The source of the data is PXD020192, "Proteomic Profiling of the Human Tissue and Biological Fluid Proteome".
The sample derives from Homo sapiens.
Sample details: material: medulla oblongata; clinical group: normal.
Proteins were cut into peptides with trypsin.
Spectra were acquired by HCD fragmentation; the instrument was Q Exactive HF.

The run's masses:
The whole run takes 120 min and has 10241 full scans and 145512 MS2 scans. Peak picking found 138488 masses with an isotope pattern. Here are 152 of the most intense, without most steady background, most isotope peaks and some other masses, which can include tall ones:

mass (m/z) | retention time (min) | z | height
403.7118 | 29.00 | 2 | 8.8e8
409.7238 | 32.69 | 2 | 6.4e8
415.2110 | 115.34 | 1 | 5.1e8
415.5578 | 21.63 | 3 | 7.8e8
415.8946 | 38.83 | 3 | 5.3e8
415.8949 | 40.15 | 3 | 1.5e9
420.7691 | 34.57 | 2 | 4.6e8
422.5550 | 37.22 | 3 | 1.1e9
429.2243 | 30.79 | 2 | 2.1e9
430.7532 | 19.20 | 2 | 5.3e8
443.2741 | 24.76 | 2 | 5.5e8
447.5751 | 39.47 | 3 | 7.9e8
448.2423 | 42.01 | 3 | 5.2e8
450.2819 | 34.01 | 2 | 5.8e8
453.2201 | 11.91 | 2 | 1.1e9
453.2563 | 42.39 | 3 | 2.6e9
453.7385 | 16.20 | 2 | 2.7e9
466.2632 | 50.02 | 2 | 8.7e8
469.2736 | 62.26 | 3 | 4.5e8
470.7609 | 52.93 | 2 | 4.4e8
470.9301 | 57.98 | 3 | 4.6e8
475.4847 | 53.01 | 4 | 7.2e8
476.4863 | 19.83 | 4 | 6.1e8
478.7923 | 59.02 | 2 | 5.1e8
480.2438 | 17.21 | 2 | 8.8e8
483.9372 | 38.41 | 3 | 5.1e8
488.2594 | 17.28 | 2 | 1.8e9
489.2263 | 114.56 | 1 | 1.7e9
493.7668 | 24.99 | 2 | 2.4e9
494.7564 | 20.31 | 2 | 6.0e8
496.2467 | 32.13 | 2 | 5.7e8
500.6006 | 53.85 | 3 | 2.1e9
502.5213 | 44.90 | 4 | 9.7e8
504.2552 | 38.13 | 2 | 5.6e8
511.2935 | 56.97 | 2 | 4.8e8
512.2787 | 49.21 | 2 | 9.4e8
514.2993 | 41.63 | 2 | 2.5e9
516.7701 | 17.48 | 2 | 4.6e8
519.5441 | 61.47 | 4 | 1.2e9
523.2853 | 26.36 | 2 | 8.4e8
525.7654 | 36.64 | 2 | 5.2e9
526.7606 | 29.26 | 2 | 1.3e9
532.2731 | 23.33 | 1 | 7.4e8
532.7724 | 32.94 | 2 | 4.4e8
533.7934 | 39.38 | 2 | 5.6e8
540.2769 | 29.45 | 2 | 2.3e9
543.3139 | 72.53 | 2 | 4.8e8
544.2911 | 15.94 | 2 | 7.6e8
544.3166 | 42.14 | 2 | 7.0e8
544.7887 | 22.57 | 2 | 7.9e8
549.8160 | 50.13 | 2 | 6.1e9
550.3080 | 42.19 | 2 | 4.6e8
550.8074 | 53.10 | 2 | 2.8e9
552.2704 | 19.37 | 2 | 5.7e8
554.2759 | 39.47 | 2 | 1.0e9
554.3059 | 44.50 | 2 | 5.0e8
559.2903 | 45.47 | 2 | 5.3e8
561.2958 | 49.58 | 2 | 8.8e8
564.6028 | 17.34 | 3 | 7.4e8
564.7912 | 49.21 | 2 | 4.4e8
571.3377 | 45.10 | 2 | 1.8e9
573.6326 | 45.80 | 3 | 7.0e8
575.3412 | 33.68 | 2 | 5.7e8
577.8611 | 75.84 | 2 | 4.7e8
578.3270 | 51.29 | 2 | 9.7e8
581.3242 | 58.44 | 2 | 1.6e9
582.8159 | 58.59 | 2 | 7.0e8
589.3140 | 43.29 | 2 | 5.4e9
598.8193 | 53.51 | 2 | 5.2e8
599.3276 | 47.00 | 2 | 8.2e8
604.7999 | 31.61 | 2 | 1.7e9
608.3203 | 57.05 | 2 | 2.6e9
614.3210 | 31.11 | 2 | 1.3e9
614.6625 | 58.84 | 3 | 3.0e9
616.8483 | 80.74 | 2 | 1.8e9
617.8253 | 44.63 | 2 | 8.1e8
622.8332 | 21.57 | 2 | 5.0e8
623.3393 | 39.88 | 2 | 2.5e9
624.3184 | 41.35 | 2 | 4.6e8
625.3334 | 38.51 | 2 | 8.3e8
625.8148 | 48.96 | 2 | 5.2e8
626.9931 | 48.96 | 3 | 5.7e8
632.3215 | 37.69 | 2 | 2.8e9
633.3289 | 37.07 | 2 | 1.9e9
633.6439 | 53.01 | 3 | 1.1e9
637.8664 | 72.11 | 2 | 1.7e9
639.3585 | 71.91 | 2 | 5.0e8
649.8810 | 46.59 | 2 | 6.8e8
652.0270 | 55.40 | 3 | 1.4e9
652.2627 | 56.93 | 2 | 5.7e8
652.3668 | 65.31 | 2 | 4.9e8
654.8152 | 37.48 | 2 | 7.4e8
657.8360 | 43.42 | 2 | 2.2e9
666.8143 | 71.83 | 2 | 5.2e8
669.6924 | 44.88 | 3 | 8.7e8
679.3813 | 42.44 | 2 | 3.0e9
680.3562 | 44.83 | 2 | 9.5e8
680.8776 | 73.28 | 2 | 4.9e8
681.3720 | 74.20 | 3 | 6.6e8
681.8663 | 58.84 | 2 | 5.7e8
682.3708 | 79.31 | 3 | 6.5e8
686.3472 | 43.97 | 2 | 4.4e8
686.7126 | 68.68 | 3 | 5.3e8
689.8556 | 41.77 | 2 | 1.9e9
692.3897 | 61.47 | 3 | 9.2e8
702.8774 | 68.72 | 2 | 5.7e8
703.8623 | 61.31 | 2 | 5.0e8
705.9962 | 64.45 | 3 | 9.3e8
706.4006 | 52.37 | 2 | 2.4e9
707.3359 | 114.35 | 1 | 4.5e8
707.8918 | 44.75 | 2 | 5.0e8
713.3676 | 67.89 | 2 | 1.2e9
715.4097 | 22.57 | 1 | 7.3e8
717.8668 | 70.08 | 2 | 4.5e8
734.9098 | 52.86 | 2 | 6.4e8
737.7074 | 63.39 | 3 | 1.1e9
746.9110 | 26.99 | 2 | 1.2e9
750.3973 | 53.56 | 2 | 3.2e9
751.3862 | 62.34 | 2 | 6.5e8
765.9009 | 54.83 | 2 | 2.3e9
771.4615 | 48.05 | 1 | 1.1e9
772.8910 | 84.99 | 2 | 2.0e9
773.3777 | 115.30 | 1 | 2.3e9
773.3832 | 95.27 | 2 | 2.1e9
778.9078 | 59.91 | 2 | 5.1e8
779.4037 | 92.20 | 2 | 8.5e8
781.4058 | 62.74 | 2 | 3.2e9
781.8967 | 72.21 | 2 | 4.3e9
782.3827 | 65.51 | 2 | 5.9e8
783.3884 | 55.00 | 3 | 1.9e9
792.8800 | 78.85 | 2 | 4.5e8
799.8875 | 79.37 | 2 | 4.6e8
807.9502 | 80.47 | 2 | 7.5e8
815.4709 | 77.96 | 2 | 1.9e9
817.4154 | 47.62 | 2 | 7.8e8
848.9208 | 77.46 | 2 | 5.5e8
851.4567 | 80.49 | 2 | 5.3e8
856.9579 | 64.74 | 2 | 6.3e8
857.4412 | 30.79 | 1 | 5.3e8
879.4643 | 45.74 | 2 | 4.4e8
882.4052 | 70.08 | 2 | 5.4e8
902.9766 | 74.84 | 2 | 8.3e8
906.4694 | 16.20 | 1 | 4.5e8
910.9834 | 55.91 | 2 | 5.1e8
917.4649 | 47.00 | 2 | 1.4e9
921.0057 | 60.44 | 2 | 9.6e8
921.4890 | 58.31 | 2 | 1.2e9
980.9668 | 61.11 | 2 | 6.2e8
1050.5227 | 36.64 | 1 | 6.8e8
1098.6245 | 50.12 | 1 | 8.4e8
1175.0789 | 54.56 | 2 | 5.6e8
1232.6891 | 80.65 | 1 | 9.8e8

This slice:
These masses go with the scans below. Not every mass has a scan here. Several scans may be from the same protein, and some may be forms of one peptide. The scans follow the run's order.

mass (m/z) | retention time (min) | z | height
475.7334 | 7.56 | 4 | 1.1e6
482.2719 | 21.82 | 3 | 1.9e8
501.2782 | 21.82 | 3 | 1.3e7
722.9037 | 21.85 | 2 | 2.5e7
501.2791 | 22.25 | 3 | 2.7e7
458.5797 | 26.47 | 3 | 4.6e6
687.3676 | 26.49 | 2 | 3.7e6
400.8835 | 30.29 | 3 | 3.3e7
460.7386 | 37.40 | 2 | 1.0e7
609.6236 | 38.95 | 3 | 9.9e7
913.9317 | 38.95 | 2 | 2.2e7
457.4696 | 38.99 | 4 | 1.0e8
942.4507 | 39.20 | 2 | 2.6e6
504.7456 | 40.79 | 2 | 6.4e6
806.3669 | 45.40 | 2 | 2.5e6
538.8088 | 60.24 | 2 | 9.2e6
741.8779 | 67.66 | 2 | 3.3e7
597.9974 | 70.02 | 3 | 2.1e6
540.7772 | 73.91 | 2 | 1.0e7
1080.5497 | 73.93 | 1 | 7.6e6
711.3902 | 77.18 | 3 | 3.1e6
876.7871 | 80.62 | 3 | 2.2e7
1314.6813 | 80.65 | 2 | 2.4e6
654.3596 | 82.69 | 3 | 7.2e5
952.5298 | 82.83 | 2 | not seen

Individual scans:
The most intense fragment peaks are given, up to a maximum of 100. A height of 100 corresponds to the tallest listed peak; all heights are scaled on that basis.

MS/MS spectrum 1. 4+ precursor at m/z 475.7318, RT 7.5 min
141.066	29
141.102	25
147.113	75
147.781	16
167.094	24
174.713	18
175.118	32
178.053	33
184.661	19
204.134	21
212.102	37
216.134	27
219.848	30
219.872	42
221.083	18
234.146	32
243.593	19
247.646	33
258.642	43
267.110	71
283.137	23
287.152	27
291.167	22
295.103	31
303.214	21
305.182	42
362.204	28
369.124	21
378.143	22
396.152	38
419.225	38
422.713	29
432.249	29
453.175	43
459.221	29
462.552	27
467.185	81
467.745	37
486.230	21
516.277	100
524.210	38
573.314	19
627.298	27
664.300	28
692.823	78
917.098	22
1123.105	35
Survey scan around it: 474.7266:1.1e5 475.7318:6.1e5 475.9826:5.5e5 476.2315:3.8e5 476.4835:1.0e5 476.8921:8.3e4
Peaks accounted for: y1 at 147.113 | y2 at 234.146 | y3 at 305.182 | y4 at 419.225 | y5 at 516.277 | y5 2+ at 258.642 | b2 at 267.110 | b3 at 396.152 | b4 at 467.185 | b8 2+ at 486.230 | b12 2+ at 692.823 | y2-H2O at 216.134 | b3-H2O at 378.143 | internal NP at 212.102
Top candidate: HEEAPGH[+57.0215]RPTTNPNASK
Posterior probability: 45%
Alternatives: n/a

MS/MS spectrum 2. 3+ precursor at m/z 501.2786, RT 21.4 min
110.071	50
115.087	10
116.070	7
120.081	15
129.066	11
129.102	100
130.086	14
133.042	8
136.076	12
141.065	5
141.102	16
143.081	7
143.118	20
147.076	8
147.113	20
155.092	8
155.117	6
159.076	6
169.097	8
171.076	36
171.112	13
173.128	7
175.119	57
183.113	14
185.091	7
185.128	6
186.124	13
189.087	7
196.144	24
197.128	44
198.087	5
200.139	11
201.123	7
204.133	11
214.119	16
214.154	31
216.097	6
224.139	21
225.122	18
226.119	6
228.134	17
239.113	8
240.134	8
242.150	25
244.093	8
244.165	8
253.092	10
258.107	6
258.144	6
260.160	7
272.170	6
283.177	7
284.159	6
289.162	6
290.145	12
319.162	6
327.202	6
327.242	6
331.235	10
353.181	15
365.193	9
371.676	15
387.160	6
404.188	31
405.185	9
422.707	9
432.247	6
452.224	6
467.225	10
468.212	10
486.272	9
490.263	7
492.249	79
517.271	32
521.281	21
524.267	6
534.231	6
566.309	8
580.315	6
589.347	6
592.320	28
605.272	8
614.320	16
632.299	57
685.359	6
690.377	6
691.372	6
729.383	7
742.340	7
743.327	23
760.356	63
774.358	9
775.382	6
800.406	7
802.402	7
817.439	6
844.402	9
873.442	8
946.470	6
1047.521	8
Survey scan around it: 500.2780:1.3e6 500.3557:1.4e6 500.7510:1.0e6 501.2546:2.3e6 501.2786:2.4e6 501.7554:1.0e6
Peaks accounted for: y1 at 147.113 | y2 at 319.162 | y3 at 432.247 | y6 at 817.439 | y7 at 946.470 | y8 at 1047.521 | y8 2+ at 524.267 | y1-H2O at 129.102 | y1-NH3 at 130.086 | y6-NH3 at 800.406
Top candidate: KLNVTEQEKID[+57.0215]K
Posterior probability: 35%
Alternatives: n/a

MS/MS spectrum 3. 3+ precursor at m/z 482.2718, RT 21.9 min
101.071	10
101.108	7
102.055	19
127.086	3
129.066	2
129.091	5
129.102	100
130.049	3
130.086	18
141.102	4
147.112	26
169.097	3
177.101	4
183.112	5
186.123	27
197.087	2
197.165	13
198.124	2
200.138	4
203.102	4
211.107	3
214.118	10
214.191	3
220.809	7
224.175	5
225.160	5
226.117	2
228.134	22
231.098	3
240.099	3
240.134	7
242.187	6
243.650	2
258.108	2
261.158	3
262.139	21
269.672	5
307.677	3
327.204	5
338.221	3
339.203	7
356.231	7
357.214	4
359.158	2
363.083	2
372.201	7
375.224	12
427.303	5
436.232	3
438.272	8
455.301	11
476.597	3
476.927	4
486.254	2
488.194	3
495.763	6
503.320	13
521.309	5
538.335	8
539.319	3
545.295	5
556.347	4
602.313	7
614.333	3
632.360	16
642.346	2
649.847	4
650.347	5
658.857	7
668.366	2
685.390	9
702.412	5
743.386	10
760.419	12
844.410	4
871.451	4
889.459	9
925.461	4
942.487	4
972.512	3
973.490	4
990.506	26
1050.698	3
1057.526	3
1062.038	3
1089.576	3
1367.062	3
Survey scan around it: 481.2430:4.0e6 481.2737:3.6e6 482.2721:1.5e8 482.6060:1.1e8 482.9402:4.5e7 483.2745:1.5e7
Peaks accounted for: y1 at 147.112 | y2 at 262.139 | y3 at 375.224 | y4 at 503.320 | y5 at 632.360 | y6 at 760.419 | y7 at 889.459 | y8 at 990.506 | y8 2+ at 495.763 | y9 at 1089.576 | y9 2+ at 545.295 | y10 2+ at 602.313 | y11 2+ at 658.857 | b2 at 242.187 | b3 at 356.231 | b4 at 455.301 | b5 at 556.347 | b6 at 685.390 | b8 at 942.487 | b11 2+ at 649.847 | y1-H2O at 129.102 | y1-NH3 at 130.086 | y3-H2O at 357.214 | y4-NH3 2+ at 243.650 | y5-H2O 2+ at 307.677 | y6-NH3 at 743.386 | y6-NH3 2+ at 372.201 | y7-H2O at 871.451 | y7-H2O 2+ at 436.232 | y8-H2O at 972.512 | y8-NH3 at 973.490 | y11-NH3 2+ at 650.347 | b2-H2O at 224.175 | b2-NH3 at 225.160 | b3-H2O at 338.221 | b3-NH3 at 339.203 | b4-NH3 at 438.272 | b5-H2O at 538.335 | b5-NH3 at 539.319 | b5-H2O 2+ at 269.672 | b6-NH3 at 668.366 | b8-NH3 at 925.461 | a1 at 101.108 | a2 at 214.191 | a4 at 427.303 | prec-NH3 3+ at 476.597 | internal NV-CO at 186.123 | internal LN-CO at 200.138 | internal TE-CO at 203.102 | internal NV at 214.118 | internal LN at 228.134 | internal TE at 231.098 | internal EQ-H2O at 240.099 | internal EQ at 258.108 | internal LNV at 327.204 | internal TEQ at 359.158 | internal EKID at 486.254 | immonium Q at 101.071 | immonium E at 102.055 | prec-NH3 3+ isotope at 476.927
Top candidate: KLNVTEQEKIDK
Posterior probability: 99%
Alternatives: n/a

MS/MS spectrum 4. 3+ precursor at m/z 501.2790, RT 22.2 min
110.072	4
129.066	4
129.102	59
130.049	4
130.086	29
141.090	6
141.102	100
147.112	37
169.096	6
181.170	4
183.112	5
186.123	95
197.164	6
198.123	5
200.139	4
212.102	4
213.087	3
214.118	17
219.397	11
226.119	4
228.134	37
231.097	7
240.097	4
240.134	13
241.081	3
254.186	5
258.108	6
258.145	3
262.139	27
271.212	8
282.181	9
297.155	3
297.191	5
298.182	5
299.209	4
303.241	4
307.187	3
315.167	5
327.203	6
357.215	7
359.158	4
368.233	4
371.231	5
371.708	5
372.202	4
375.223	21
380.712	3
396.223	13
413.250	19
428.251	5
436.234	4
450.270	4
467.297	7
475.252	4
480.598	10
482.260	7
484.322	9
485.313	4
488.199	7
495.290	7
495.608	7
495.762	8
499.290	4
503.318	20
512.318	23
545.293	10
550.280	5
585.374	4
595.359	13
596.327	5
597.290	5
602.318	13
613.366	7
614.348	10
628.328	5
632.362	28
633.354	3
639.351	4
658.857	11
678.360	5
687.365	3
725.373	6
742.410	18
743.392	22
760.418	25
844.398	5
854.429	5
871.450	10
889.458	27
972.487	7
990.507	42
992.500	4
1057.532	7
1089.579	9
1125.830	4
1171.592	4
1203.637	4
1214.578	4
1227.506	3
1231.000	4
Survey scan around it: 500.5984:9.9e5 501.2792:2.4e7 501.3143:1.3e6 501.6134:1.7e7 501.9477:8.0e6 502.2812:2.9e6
Compared with scan 3, the neutral mass is about 57.02 Da heavier. Shared peaks include that scan's y6, y7, y8, y8 2+, y9, y9 2+, y10 2+ and y11 2+. Shifted by that mass: that scan's b2 to 299.209, b3 to 413.250, b4 to 512.318, b5 to 613.366, b6 to 742.410.
Peaks accounted for: y1 at 147.112 | y2 at 262.139 | y3 at 375.223 | y4 at 503.318 | y5 at 632.362 | y6 at 760.418 | y6 2+ at 380.712 | y7 at 889.458 | y8 at 990.507 | y8 2+ at 495.762 | y9 at 1089.579 | y9 2+ at 545.293 | y10 2+ at 602.318 | y11 2+ at 658.857 | b1 at 186.123 | b2 at 299.209 | b3 at 413.250 | b4 at 512.318 | b5 at 613.366 | b5 2+ at 307.187 | b6 at 742.410 | b6 2+ at 371.708 | b11 2+ at 678.360 | y1-H2O at 129.102 | y1-NH3 at 130.086 | y3-H2O at 357.215 | y4-H2O at 485.313 | y5-H2O at 614.348 | y6-NH3 at 743.392 | y6-NH3 2+ at 372.202 | y7-H2O at 871.450 | y7-H2O 2+ at 436.234 | b2-NH3 at 282.181 | b2-H2O 2+ at 141.102 | b3-NH3 at 396.223 | b3-H2O 2+ at 198.123 | b4-NH3 at 495.290 | b5-H2O at 595.359 | b5-H2O 2+ at 298.182 | a2 at 271.212 | a4 at 484.322 | a5 at 585.374 | prec-NH3 3+ at 495.608 | internal LN-CO at 200.139 | internal TE-H2O at 213.087 | internal NV at 214.118 | internal LN at 228.134 | internal TE at 231.097 | internal EQ-H2O at 240.097 | internal EK-H2O at 240.134 | internal EQ at 258.108 | internal EK at 258.145 | internal NVT-H2O at 297.155 | internal NVT at 315.167 | internal LNV at 327.203 | internal TEQ at 359.158 | internal EKI at 371.231 | internal LNVT at 428.251 | internal TEQE at 488.199 | internal QEKI at 499.290
Top candidate: [+57.0215]-KLNVTEQEKIDK
Posterior probability: 85%
Alternatives: n/a

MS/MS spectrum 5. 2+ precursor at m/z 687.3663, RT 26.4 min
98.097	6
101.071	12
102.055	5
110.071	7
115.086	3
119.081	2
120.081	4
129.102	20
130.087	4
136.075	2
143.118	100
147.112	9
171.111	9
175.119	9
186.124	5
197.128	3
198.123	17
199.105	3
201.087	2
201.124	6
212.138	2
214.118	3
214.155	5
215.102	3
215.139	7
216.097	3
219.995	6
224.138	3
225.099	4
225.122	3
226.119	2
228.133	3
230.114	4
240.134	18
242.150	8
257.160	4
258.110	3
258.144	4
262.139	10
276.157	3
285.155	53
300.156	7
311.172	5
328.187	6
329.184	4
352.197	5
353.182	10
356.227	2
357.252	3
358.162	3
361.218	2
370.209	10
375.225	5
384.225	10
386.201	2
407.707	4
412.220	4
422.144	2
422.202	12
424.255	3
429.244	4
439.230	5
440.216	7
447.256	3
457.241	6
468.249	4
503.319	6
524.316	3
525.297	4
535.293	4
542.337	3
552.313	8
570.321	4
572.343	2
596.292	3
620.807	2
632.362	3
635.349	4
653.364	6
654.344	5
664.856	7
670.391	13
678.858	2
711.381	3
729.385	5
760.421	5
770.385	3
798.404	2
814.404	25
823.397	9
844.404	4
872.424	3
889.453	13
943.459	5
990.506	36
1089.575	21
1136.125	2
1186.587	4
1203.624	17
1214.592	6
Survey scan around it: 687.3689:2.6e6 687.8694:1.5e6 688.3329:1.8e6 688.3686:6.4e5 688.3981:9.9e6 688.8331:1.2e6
Relative to scan 3, this peptide measures about 71.08 Da lighter. Recurring here: scan 3's y2, y3, y4, y5, y6, y7, y8 and y9. Moved by the same mass: scan 3's b2 to 171.111 (b1 here), b3 to 285.155 (b2 here), b4 to 384.225 (b3 here).
Peaks accounted for: y1 at 147.112 | y2 at 262.139 | y3 at 375.225 | y4 at 503.319 | y5 at 632.362 | y6 at 760.421 | y7 at 889.453 | y8 at 990.506 | y9 at 1089.575 | y10 at 1203.624 | b1 at 171.111 | b2 at 285.155 | b3 at 384.225 | y1-H2O at 129.102 | y1-NH3 at 130.087 | y7-NH3 at 872.424 | y10-NH3 at 1186.587 | b4-NH3 at 468.249 | b5-H2O at 596.292 | a1 at 143.118 | a2 at 257.160 | a3 at 356.227 | prec-NH3 2+ at 678.858 | internal NV-CO at 186.124 | internal VT at 201.124 | internal NV at 214.118 | internal EQ-CO at 230.114 | internal EK-H2O at 240.134 | internal EQ at 258.110 | internal EK at 258.144 | internal QEK at 386.201 | immonium Q at 101.071 | immonium E at 102.055
Top candidate: [+57.0215]-LNVTEQEKIDK
Posterior probability: 85%
Alternatives: n/a

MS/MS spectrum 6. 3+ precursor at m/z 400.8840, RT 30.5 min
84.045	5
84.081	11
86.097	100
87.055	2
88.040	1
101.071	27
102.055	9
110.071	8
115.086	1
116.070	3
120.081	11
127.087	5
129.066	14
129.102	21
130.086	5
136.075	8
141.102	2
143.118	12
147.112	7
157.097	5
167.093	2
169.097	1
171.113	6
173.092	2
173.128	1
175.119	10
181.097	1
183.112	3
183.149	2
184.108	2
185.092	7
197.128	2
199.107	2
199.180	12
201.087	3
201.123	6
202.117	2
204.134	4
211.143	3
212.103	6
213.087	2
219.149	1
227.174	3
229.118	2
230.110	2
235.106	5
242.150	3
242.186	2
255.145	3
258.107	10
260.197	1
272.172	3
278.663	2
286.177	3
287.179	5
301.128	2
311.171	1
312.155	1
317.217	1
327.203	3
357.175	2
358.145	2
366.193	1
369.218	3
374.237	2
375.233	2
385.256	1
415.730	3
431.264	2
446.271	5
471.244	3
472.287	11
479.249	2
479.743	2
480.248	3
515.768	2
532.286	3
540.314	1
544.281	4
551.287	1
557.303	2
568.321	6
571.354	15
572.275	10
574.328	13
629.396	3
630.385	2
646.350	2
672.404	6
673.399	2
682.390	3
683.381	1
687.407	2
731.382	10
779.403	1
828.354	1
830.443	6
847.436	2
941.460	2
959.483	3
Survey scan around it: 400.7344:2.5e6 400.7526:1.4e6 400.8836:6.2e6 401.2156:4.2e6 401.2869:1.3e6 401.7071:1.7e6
Peaks accounted for: y1 at 147.112 | y2 at 260.197 | y3 at 374.237 | y4 at 568.321 | y5 at 731.382 | y5 2+ at 366.193 | y6 at 830.443 | y6 2+ at 415.730 | y7 at 959.483 | y7 2+ at 480.248 | y8 2+ at 515.768 | y9 2+ at 544.281 | b2 at 171.113 | b3 at 242.150 | b8 at 941.460 | y1-H2O at 129.102 | y1-NH3 at 130.086 | y2-H2O at 242.186 | y4-NH3 at 551.287 | y7-H2O 2+ at 471.244 | a2 at 143.118 | internal GAE at 258.107 | internal GAEV at 357.175 | immonium E-H2O at 84.045 | immonium K-NH3 at 84.081 | immonium L/I at 86.097 | immonium N at 87.055 | immonium E at 102.055 | immonium H at 110.071 | immonium Y at 136.075
Top candidate: IGAEVYH[+57.0215]NLK
Posterior probability: 75%
Alternatives: n/a

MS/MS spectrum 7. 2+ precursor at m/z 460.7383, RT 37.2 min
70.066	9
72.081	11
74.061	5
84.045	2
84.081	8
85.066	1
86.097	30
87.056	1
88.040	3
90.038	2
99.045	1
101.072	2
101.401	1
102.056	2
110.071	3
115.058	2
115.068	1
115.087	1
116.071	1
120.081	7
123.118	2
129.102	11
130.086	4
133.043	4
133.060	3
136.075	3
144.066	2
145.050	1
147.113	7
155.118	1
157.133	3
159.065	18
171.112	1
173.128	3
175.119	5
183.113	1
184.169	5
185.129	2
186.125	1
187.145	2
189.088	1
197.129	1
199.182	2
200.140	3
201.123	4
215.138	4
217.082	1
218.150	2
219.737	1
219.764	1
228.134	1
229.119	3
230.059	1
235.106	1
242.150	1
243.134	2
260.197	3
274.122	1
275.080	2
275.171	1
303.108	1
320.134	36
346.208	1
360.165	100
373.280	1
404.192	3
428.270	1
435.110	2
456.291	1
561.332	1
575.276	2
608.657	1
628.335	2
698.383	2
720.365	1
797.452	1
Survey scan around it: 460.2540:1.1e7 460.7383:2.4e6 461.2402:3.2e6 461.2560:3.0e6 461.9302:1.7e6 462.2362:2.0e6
Peaks accounted for: no assignments
Top candidate: no peptide assigned

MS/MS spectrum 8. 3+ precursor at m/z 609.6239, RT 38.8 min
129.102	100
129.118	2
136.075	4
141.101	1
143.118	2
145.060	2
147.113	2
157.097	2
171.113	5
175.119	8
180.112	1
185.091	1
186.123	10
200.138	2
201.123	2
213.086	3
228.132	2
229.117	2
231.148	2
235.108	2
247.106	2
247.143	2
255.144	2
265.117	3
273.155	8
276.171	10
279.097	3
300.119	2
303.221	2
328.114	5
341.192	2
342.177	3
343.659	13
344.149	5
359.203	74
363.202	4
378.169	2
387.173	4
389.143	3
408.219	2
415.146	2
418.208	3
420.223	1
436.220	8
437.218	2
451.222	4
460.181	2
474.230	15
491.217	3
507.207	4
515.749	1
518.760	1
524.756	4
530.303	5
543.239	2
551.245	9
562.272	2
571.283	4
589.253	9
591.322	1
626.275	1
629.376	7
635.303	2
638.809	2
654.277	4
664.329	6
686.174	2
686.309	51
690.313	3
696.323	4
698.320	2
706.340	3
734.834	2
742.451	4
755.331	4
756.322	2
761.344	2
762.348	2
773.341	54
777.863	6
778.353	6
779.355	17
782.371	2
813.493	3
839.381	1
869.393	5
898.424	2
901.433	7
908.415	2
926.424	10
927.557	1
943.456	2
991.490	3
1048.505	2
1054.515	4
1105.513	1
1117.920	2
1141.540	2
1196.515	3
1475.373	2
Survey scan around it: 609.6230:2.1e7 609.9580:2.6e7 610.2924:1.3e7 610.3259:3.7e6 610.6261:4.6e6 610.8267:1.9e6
Peaks accounted for: y1 at 175.119 | y3 at 359.203 | y4 at 474.230 | y5 at 589.253 | y6 at 686.309 | y6 2+ at 343.659 | y7 at 773.341 | y7 2+ at 387.173 | y8 at 901.433 | y8 2+ at 451.222 | y9 at 1048.505 | y9 2+ at 524.756 | y11 2+ at 638.809 | y12 2+ at 696.323 | y13 2+ at 777.863 | b2 at 145.060 | b3 at 273.155 | b4 at 436.220 | b5 at 551.245 | b6 at 664.329 | b7 at 779.355 | b8 at 926.424 | b9 at 1054.515 | b10 at 1141.540 | b10 2+ at 571.283 | b13 2+ at 734.834 | y3-H2O at 341.192 | y3-NH3 at 342.177 | y7-H2O at 755.331 | y7-NH3 at 756.322 | y7-H2O 2+ at 378.169 | y9-H2O 2+ at 515.749 | b3-H2O at 255.144 | b4-H2O at 418.208 | b7-H2O at 761.344 | b8-H2O at 908.415 | b9-H2O 2+ at 518.760 | b10-H2O 2+ at 562.272 | a8 at 898.424 | internal SP-CO at 157.097 | internal SP at 185.091 | internal GK at 186.123 | internal DL-CO at 201.123 | internal PD at 213.086 | internal DL at 229.117 | internal FK at 276.171 | internal YD at 279.097 | internal SPD at 300.119 | internal PDD at 328.114 | internal FKS at 363.202 | internal SPDD at 415.146 | internal YDLD at 507.207 | immonium Y at 136.075
Top candidate: SGKYDLDFKSPDDPSR
Posterior probability: 99%
Alternatives: n/a

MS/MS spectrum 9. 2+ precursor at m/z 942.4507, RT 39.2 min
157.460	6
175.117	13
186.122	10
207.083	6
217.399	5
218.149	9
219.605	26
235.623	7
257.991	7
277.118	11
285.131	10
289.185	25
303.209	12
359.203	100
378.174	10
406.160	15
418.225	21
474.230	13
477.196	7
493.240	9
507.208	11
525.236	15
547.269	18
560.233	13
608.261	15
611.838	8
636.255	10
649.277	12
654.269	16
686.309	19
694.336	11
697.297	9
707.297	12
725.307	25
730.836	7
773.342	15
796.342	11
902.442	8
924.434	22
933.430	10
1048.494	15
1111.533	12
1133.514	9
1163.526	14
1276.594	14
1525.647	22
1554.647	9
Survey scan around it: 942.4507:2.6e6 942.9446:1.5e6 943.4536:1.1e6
Peaks accounted for: y1 at 175.117 | y3 at 359.203 | y4 at 474.230 | y6 at 686.309 | y7 at 773.342 | y9 at 1048.494 | y10 at 1163.526 | y11 at 1276.594 | b4 at 493.240 | b5 at 608.261 | b9 at 1111.533 | b13 at 1525.647 | b9-H2O 2+ at 547.269 | prec-H2O 2+ at 933.430 | internal YDLD at 507.208
Top candidate: [+57.0215]-SGKYDLDFKSPDDPSR
Posterior probability: 35%
Alternatives: n/a

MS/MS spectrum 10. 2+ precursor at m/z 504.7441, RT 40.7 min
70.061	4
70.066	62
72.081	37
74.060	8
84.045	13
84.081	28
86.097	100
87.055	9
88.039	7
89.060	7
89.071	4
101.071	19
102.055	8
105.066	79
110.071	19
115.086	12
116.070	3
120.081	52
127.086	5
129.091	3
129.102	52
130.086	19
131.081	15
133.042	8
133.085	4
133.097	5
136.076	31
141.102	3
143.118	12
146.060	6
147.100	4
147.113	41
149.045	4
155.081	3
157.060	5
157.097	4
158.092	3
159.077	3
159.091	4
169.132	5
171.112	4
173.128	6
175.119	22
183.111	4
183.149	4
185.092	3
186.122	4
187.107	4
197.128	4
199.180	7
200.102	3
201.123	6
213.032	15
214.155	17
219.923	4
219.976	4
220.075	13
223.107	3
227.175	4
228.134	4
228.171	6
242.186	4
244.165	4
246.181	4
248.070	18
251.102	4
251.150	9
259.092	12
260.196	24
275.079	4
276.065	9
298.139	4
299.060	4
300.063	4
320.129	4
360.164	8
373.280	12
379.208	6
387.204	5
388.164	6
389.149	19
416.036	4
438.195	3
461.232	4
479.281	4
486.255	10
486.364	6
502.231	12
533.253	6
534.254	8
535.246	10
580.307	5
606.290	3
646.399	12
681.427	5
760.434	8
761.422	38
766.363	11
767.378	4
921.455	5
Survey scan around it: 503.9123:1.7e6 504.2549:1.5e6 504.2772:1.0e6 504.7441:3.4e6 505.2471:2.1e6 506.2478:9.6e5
Peaks accounted for: y1 at 147.113 | y2 at 260.196 | y3 at 373.280 | y4 at 486.364 | y5 at 646.399 | y6 at 761.422 | y7 at 921.455 | y7 2+ at 461.232 | b2 at 248.070 | y1-H2O at 129.102 | y1-NH3 at 130.086 | y2-H2O at 242.186 | a2 at 220.075 | internal C[+57.0215]LL at 387.204 | internal N[+0.9840]C[+57.0215]L at 389.149 | internal N[+0.9840]C[+57.0215]LL at 502.231 | immonium K-NH3 at 84.081 | immonium L/I at 86.097 | immonium C(cam) at 133.042
Top candidate: SC[+57.0215]N[+0.9840]C[+57.0215]LLLK
Posterior probability: 99%
Alternatives: n/a

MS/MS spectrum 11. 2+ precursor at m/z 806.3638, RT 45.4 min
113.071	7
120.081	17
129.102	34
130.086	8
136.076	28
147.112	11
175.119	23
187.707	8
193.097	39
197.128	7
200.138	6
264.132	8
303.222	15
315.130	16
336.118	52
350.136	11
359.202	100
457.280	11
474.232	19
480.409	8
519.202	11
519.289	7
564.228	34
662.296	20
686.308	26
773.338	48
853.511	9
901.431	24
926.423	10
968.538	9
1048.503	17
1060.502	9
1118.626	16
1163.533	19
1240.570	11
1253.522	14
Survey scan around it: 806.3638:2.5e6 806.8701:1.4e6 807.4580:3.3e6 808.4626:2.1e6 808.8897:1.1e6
Relative to scan 8, this peptide measures about 215.14 Da lighter. Shared peaks include scan 8's y1, y3, y4, y6, y7, y8 and y9. Moved by the same mass: that scan's b5 to 336.118 (b2 here), b7 to 564.228 (b4 here), b10 to 926.423 (b7 here).
Peaks accounted for: y1 at 175.119 | y3 at 359.202 | y4 at 474.232 | y6 at 686.308 | y7 at 773.338 | y8 at 901.431 | y9 at 1048.503 | y10 at 1163.533 | b2 at 336.118 | b4 at 564.228 | b7 at 926.423 | b10 at 1253.522 | a1 at 193.097 | immonium F at 120.081 | immonium Y at 136.076
Top candidate: [+57.0215]-YDLDFKSPDDPSR
Posterior probability: 70%
Alternatives: n/a

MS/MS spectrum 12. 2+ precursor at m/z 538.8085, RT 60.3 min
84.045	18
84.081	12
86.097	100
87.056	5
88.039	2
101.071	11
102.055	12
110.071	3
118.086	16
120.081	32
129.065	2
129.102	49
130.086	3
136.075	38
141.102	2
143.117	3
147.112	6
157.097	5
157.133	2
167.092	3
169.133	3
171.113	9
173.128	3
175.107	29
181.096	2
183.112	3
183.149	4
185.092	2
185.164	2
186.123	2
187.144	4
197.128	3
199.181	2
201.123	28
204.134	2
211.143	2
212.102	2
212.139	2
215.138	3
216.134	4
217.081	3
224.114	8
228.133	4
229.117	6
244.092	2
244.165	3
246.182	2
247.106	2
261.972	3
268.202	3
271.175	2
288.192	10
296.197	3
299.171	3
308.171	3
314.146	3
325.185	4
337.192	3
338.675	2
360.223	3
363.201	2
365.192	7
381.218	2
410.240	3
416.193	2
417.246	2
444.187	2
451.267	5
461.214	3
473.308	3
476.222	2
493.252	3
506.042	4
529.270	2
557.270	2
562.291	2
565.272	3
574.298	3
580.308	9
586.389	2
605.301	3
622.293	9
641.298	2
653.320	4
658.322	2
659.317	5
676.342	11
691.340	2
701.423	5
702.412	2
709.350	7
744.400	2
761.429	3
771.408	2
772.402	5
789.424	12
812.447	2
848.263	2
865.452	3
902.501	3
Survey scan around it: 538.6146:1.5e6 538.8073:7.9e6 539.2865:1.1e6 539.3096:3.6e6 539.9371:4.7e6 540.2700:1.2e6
Peaks accounted for: y1 at 118.086 | y2 at 175.107 | y3 at 288.192 | b2 at 216.134 | b3 at 363.201 | b6 at 605.301 | b7 at 676.342 | b7 2+ at 338.675 | b8 at 789.424 | b9 at 902.501 | y2-H2O at 157.097 | b7-H2O at 658.322 | b7-NH3 at 659.317 | b8-H2O at 771.408 | b8-NH3 at 772.402 | a8 at 761.429 | internal NAI at 299.171 | internal GANA at 314.146 | immonium K-NH3 at 84.081 | immonium L/I at 86.097 | immonium N at 87.056 | immonium F at 120.081
Top candidate: SKFGANAILGV
Posterior probability: 99%
Alternatives: n/a

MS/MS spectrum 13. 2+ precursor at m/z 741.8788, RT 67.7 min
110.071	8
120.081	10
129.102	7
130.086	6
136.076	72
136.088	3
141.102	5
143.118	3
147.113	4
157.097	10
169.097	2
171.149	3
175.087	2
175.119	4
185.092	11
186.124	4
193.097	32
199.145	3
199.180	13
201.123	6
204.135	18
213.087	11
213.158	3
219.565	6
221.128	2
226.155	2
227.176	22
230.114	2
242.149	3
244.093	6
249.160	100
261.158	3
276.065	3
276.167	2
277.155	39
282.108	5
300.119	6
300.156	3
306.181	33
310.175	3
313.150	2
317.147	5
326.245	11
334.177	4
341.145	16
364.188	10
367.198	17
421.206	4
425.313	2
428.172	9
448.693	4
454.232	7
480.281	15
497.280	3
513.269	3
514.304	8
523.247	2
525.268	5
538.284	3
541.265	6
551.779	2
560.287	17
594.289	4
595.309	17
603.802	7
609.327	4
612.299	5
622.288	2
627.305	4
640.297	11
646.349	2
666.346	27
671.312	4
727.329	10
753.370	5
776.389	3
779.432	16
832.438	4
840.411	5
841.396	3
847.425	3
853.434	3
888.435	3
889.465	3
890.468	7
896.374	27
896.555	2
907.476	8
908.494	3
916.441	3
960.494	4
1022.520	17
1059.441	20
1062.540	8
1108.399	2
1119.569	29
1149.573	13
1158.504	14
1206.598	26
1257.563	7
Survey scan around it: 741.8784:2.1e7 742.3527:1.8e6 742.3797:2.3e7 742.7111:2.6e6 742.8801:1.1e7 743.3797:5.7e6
Peaks accounted for: y1 at 204.135 | y2 at 367.198 | y3 at 480.281 | y4 at 595.309 | y5 at 666.346 | y6 at 779.432 | y8 at 1022.520 | y9 at 1119.569 | y9 2+ at 560.287 | y10 at 1206.598 | y10 2+ at 603.802 | b2 at 277.155 | b3 at 364.188 | y1-H2O at 186.124 | y7-NH3 at 890.468 | y9-NH3 2+ at 551.779 | a2 at 249.160 | internal SP-CO at 157.097 | internal SP at 185.092 | internal IS at 201.123 | internal PD at 213.087 | internal QL at 242.149 | internal DQ at 244.093 | internal SPD-H2O at 282.108 | internal SPD at 300.119 | internal LAD at 300.156 | internal PDQ at 341.145 | internal PDQL at 454.232 | internal PDQLA at 525.268 | internal PDQLAD at 640.297 | immonium Y at 136.076
Top candidate: YISPDQLADLYK[+57.0215]
Posterior probability: 55%
Alternatives: n/a

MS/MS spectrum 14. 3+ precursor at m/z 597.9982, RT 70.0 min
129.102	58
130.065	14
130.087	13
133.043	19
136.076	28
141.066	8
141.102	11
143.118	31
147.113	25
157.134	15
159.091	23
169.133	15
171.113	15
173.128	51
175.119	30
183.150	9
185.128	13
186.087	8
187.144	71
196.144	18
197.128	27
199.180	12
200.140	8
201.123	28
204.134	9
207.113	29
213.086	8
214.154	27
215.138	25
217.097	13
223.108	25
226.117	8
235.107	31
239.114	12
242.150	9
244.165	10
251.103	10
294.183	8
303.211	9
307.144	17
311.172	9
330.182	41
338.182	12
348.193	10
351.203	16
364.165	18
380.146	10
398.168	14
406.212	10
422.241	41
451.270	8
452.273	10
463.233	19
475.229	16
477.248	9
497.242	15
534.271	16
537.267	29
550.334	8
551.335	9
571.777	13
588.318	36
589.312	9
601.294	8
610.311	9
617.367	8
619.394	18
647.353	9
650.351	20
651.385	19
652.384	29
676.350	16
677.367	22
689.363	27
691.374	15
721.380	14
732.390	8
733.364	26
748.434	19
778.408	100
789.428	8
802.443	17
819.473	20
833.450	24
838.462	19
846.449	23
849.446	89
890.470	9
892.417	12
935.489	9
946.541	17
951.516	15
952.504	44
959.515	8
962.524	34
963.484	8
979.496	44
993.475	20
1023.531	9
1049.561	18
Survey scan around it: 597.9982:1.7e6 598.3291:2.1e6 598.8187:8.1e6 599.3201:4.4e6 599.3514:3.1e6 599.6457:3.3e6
Peaks accounted for: y1 at 147.113 | y2 at 307.144 | y3 at 406.212 | y6 at 677.367 | y8 at 833.450 | y9 at 946.541 | b4 at 477.248 | b7 at 733.364 | b8 at 846.449 | y1-H2O at 129.102 | y1-NH3 at 130.087 | y6-H2O 2+ at 330.182 | immonium C(cam) at 133.043
Top candidate: [+57.0215]-SKFGANAILGVSLAVC[+57.0215]K
Posterior probability: 30%
Alternatives: n/a

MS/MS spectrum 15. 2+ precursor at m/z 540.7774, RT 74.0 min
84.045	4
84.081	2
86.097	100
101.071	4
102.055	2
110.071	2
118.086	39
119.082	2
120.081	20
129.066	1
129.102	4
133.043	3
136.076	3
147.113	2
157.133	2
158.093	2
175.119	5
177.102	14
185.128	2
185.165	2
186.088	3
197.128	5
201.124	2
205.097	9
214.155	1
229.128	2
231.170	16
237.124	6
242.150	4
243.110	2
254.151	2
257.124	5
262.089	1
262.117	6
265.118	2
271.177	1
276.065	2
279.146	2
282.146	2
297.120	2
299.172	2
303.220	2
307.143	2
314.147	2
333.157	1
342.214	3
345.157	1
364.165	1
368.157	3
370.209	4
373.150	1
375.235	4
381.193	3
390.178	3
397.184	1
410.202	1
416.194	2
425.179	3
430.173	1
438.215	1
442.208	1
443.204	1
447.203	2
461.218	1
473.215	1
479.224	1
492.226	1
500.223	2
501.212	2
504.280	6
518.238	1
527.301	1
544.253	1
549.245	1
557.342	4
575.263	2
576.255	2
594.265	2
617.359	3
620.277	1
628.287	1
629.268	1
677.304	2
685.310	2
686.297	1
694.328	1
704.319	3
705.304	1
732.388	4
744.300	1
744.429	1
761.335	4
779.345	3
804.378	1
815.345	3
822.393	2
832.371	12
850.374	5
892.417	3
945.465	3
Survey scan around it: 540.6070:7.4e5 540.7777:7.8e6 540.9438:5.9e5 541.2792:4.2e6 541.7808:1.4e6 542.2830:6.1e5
Peaks accounted for: y1 at 118.086 | y2 at 231.170 | b2 at 205.097 | b3 at 262.117 | b6 at 594.265 | b9 at 779.345 | b10 at 850.374 | b6-H2O at 576.255 | b8-H2O at 704.319 | b8-NH3 at 705.304 | b9-H2O at 761.335 | b10-H2O at 832.371 | b11-H2O at 945.465 | a2 at 177.102 | internal GA at 129.066 | internal AL-CO at 157.133 | internal GQ-CO at 158.093 | internal AL at 185.128 | internal GQ at 186.088 | internal GAL at 242.150 | internal GQG at 243.110 | internal QGA at 257.124 | internal GQGA at 314.147 | internal FGQ at 333.157 | internal GFGQ at 390.178 | immonium Q-NH3 at 84.045 | immonium L/I at 86.097 | immonium Q at 101.071 | immonium F at 120.081
Top candidate: GFGFGQGAGALV
Posterior probability: 99%
Alternatives: n/a

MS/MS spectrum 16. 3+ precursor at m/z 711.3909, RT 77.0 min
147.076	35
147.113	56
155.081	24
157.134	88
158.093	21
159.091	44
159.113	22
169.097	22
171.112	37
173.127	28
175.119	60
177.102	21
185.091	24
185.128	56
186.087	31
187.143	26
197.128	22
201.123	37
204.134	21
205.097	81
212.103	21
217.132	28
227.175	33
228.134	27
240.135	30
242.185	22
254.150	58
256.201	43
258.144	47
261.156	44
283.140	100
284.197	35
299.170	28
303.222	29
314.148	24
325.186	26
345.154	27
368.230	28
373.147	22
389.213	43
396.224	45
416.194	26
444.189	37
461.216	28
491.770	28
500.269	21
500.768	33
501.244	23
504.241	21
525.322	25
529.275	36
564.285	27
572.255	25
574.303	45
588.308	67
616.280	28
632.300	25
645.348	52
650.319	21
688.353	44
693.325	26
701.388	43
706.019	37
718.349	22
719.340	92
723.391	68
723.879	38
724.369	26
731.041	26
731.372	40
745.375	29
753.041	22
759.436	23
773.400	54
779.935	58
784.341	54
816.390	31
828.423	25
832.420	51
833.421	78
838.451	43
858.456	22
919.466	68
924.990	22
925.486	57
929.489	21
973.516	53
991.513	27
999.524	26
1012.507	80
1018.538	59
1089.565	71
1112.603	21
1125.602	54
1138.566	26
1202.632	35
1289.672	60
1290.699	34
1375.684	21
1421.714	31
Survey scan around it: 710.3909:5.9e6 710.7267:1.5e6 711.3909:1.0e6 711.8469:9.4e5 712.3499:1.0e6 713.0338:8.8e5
Peaks accounted for: y1 at 147.113 | y7 at 759.436 | y8 at 919.466 | y9 at 1018.538 | y10 at 1089.565 | y11 at 1202.632 | y12 at 1289.672 | y12 2+ at 645.348 | y14 2+ at 723.391 | b2 at 205.097 | b5 at 461.216 | b6 at 574.303 | b15 2+ at 779.935 | y2-H2O at 258.144 | y9-H2O 2+ at 500.768 | b4-NH3 at 373.147 | b5-NH3 at 444.189 | a2 at 177.102 | internal GAV at 228.134 | internal ILG at 284.197 | internal NAI at 299.170 | internal GANA at 314.148
Top candidate: FGANAILGVSLAVC[+57.0215]K[+57.0215]AGAVEK
Posterior probability: 65%
Alternatives: n/a

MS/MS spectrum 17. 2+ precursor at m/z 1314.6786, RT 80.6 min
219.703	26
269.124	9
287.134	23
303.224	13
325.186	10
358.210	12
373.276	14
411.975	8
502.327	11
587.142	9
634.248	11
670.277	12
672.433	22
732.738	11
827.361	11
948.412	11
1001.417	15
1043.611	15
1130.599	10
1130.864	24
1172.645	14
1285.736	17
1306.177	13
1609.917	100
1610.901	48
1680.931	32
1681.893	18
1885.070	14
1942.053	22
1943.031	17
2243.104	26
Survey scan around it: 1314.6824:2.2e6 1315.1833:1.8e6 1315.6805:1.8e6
Peaks accounted for: y3 at 373.276 | y4 at 502.327 | y6 at 672.433 | y9 at 1043.611 | y10 at 1172.645 | y11 at 1285.736 | y14 at 1609.917 | y15 at 1680.931 | y17 at 1885.070 | y18 at 1942.053 | b3 at 287.134 | b10 at 948.412 | b3-H2O at 269.124 | b7-NH3 at 670.277 | b11-H2O at 1001.417 | prec-NH3 2+ at 1306.177 | internal PNI at 325.186
Top candidate: ATNVGDEGGFAPNILENKEGLELLK
Posterior probability: 90%
Alternatives: n/a

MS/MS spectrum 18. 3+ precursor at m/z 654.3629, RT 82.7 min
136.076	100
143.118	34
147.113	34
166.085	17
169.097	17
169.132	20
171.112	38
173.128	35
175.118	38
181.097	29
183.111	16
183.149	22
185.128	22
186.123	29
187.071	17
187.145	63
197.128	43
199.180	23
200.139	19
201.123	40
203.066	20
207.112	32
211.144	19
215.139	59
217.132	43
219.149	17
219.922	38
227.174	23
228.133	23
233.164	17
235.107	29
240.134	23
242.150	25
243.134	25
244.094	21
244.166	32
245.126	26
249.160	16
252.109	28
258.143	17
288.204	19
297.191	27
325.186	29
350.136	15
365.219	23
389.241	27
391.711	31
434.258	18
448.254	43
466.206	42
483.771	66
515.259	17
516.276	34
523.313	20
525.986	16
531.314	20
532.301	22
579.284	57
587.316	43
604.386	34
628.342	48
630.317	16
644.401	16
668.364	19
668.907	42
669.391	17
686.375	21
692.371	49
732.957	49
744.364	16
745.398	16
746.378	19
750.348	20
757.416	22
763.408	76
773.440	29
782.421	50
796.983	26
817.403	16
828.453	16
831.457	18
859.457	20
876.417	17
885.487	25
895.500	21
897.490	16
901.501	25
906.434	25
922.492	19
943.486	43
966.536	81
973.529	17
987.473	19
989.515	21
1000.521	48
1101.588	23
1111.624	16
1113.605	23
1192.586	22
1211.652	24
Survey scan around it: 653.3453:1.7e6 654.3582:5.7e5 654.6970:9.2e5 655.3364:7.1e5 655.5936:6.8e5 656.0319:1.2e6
Peaks accounted for: y1 at 147.113 | y3 at 389.241 | y5 at 531.314 | y6 at 644.401 | y7 at 773.440 | y8 at 901.501 | b2 at 252.109 | b4 at 466.206 | b5 at 579.284 | b6 at 692.371 | b7 at 763.408 | y2-H2O at 258.143 | b7-H2O at 745.398
Top candidate: [+57.0215]-GHVDILAPTVQELAALEK
Posterior probability: 60%
Alternatives: GH[+57.0215]VDILAPTVQELAALEK, 10%

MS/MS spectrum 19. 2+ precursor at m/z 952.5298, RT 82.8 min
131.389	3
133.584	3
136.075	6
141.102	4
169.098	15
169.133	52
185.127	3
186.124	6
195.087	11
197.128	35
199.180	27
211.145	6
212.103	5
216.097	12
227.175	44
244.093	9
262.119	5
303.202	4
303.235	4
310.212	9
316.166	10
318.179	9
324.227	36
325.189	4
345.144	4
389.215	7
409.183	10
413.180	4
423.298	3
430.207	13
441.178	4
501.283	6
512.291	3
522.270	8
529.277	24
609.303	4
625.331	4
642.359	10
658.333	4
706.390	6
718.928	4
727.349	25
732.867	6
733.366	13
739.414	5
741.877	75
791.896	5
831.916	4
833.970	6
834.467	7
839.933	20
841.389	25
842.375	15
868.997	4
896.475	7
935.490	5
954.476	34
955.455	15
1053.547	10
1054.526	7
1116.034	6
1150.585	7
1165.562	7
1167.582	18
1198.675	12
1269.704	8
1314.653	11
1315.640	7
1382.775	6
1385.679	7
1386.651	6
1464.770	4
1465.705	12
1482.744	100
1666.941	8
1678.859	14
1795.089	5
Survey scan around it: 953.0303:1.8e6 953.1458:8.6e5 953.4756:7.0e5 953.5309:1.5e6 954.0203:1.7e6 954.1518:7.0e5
Peaks accounted for: y11 at 1198.675 | y12 at 1269.704 | y13 at 1382.775 | b2 at 195.087 | b4 at 409.183 | b5 at 522.270 | b7 at 706.390
Top candidate: GHVDILAPTVQELAALEK
Posterior probability: 85%
Alternatives: n/a

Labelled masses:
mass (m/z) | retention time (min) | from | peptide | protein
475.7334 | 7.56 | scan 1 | HEEAPGH[+57.0215]RPTTNPNASK (only a guess) | CSRP1, if the peptide is right
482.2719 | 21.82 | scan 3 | KLNVTEQEKIDK | ENO1
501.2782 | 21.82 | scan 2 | KLNVTEQEKID[+57.0215]K (only a guess) | ENO1, if the peptide is right
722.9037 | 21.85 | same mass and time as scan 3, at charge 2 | KLNVTEQEKIDK | ENO1
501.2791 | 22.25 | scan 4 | [+57.0215]-KLNVTEQEKIDK | ENO1
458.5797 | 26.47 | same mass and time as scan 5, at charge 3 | [+57.0215]-LNVTEQEKIDK | ENO1
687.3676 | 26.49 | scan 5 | [+57.0215]-LNVTEQEKIDK | ENO1
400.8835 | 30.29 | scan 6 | IGAEVYH[+57.0215]NLK (uncertain) | ENO1, if the peptide is right
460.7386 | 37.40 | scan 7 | unknown | -
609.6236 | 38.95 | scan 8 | SGKYDLDFKSPDDPSR | ENO1
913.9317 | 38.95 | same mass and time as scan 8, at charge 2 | SGKYDLDFKSPDDPSR | ENO1
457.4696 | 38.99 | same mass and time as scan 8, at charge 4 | SGKYDLDFKSPDDPSR | ENO1
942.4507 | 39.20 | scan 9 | [+57.0215]-SGKYDLDFKSPDDPSR (only a guess) | ENO1, if the peptide is right
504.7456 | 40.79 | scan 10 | SC[+57.0215]N[+0.9840]C[+57.0215]LLLK | ENO1
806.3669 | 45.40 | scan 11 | [+57.0215]-YDLDFKSPDDPSR (uncertain) | ENO1, if the peptide is right
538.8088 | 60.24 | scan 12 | SKFGANAILGV | ENO1 (or a close relative)
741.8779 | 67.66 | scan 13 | YISPDQLADLYK[+57.0215] (uncertain) | ENO1, if the peptide is right
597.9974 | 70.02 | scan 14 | [+57.0215]-SKFGANAILGVSLAVC[+57.0215]K (only a guess) | ENO1 (or a close relative), if the peptide is right
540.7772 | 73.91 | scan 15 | GFGFGQGAGALV | CSRP1
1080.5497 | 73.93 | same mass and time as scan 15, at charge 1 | GFGFGQGAGALV | CSRP1
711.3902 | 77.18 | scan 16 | FGANAILGVSLAVC[+57.0215]K[+57.0215]AGAVEK (uncertain) | ENO1, if the peptide is right
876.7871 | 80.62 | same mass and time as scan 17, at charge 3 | ATNVGDEGGFAPNILENKEGLELLK | ENO1
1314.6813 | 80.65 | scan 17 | ATNVGDEGGFAPNILENKEGLELLK | ENO1
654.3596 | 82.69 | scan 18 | [+57.0215]-GHVDILAPTVQELAALEK (uncertain) | DDX1, if the peptide is right
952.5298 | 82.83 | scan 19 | GHVDILAPTVQELAALEK | DDX1

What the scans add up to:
- Scans 3, 4, 5, 8, 10, 12 and 17: 6 peptides of Alpha-enolase (ENO1, P06733). These scans cover residues 81-92, 104-114, 204-228, 254-269 and 336-343 of its 434 residues. 1 of the peptides could also come from a close relative. Scans 2, 6, 9, 11, 13, 14 and 16 may belong here too.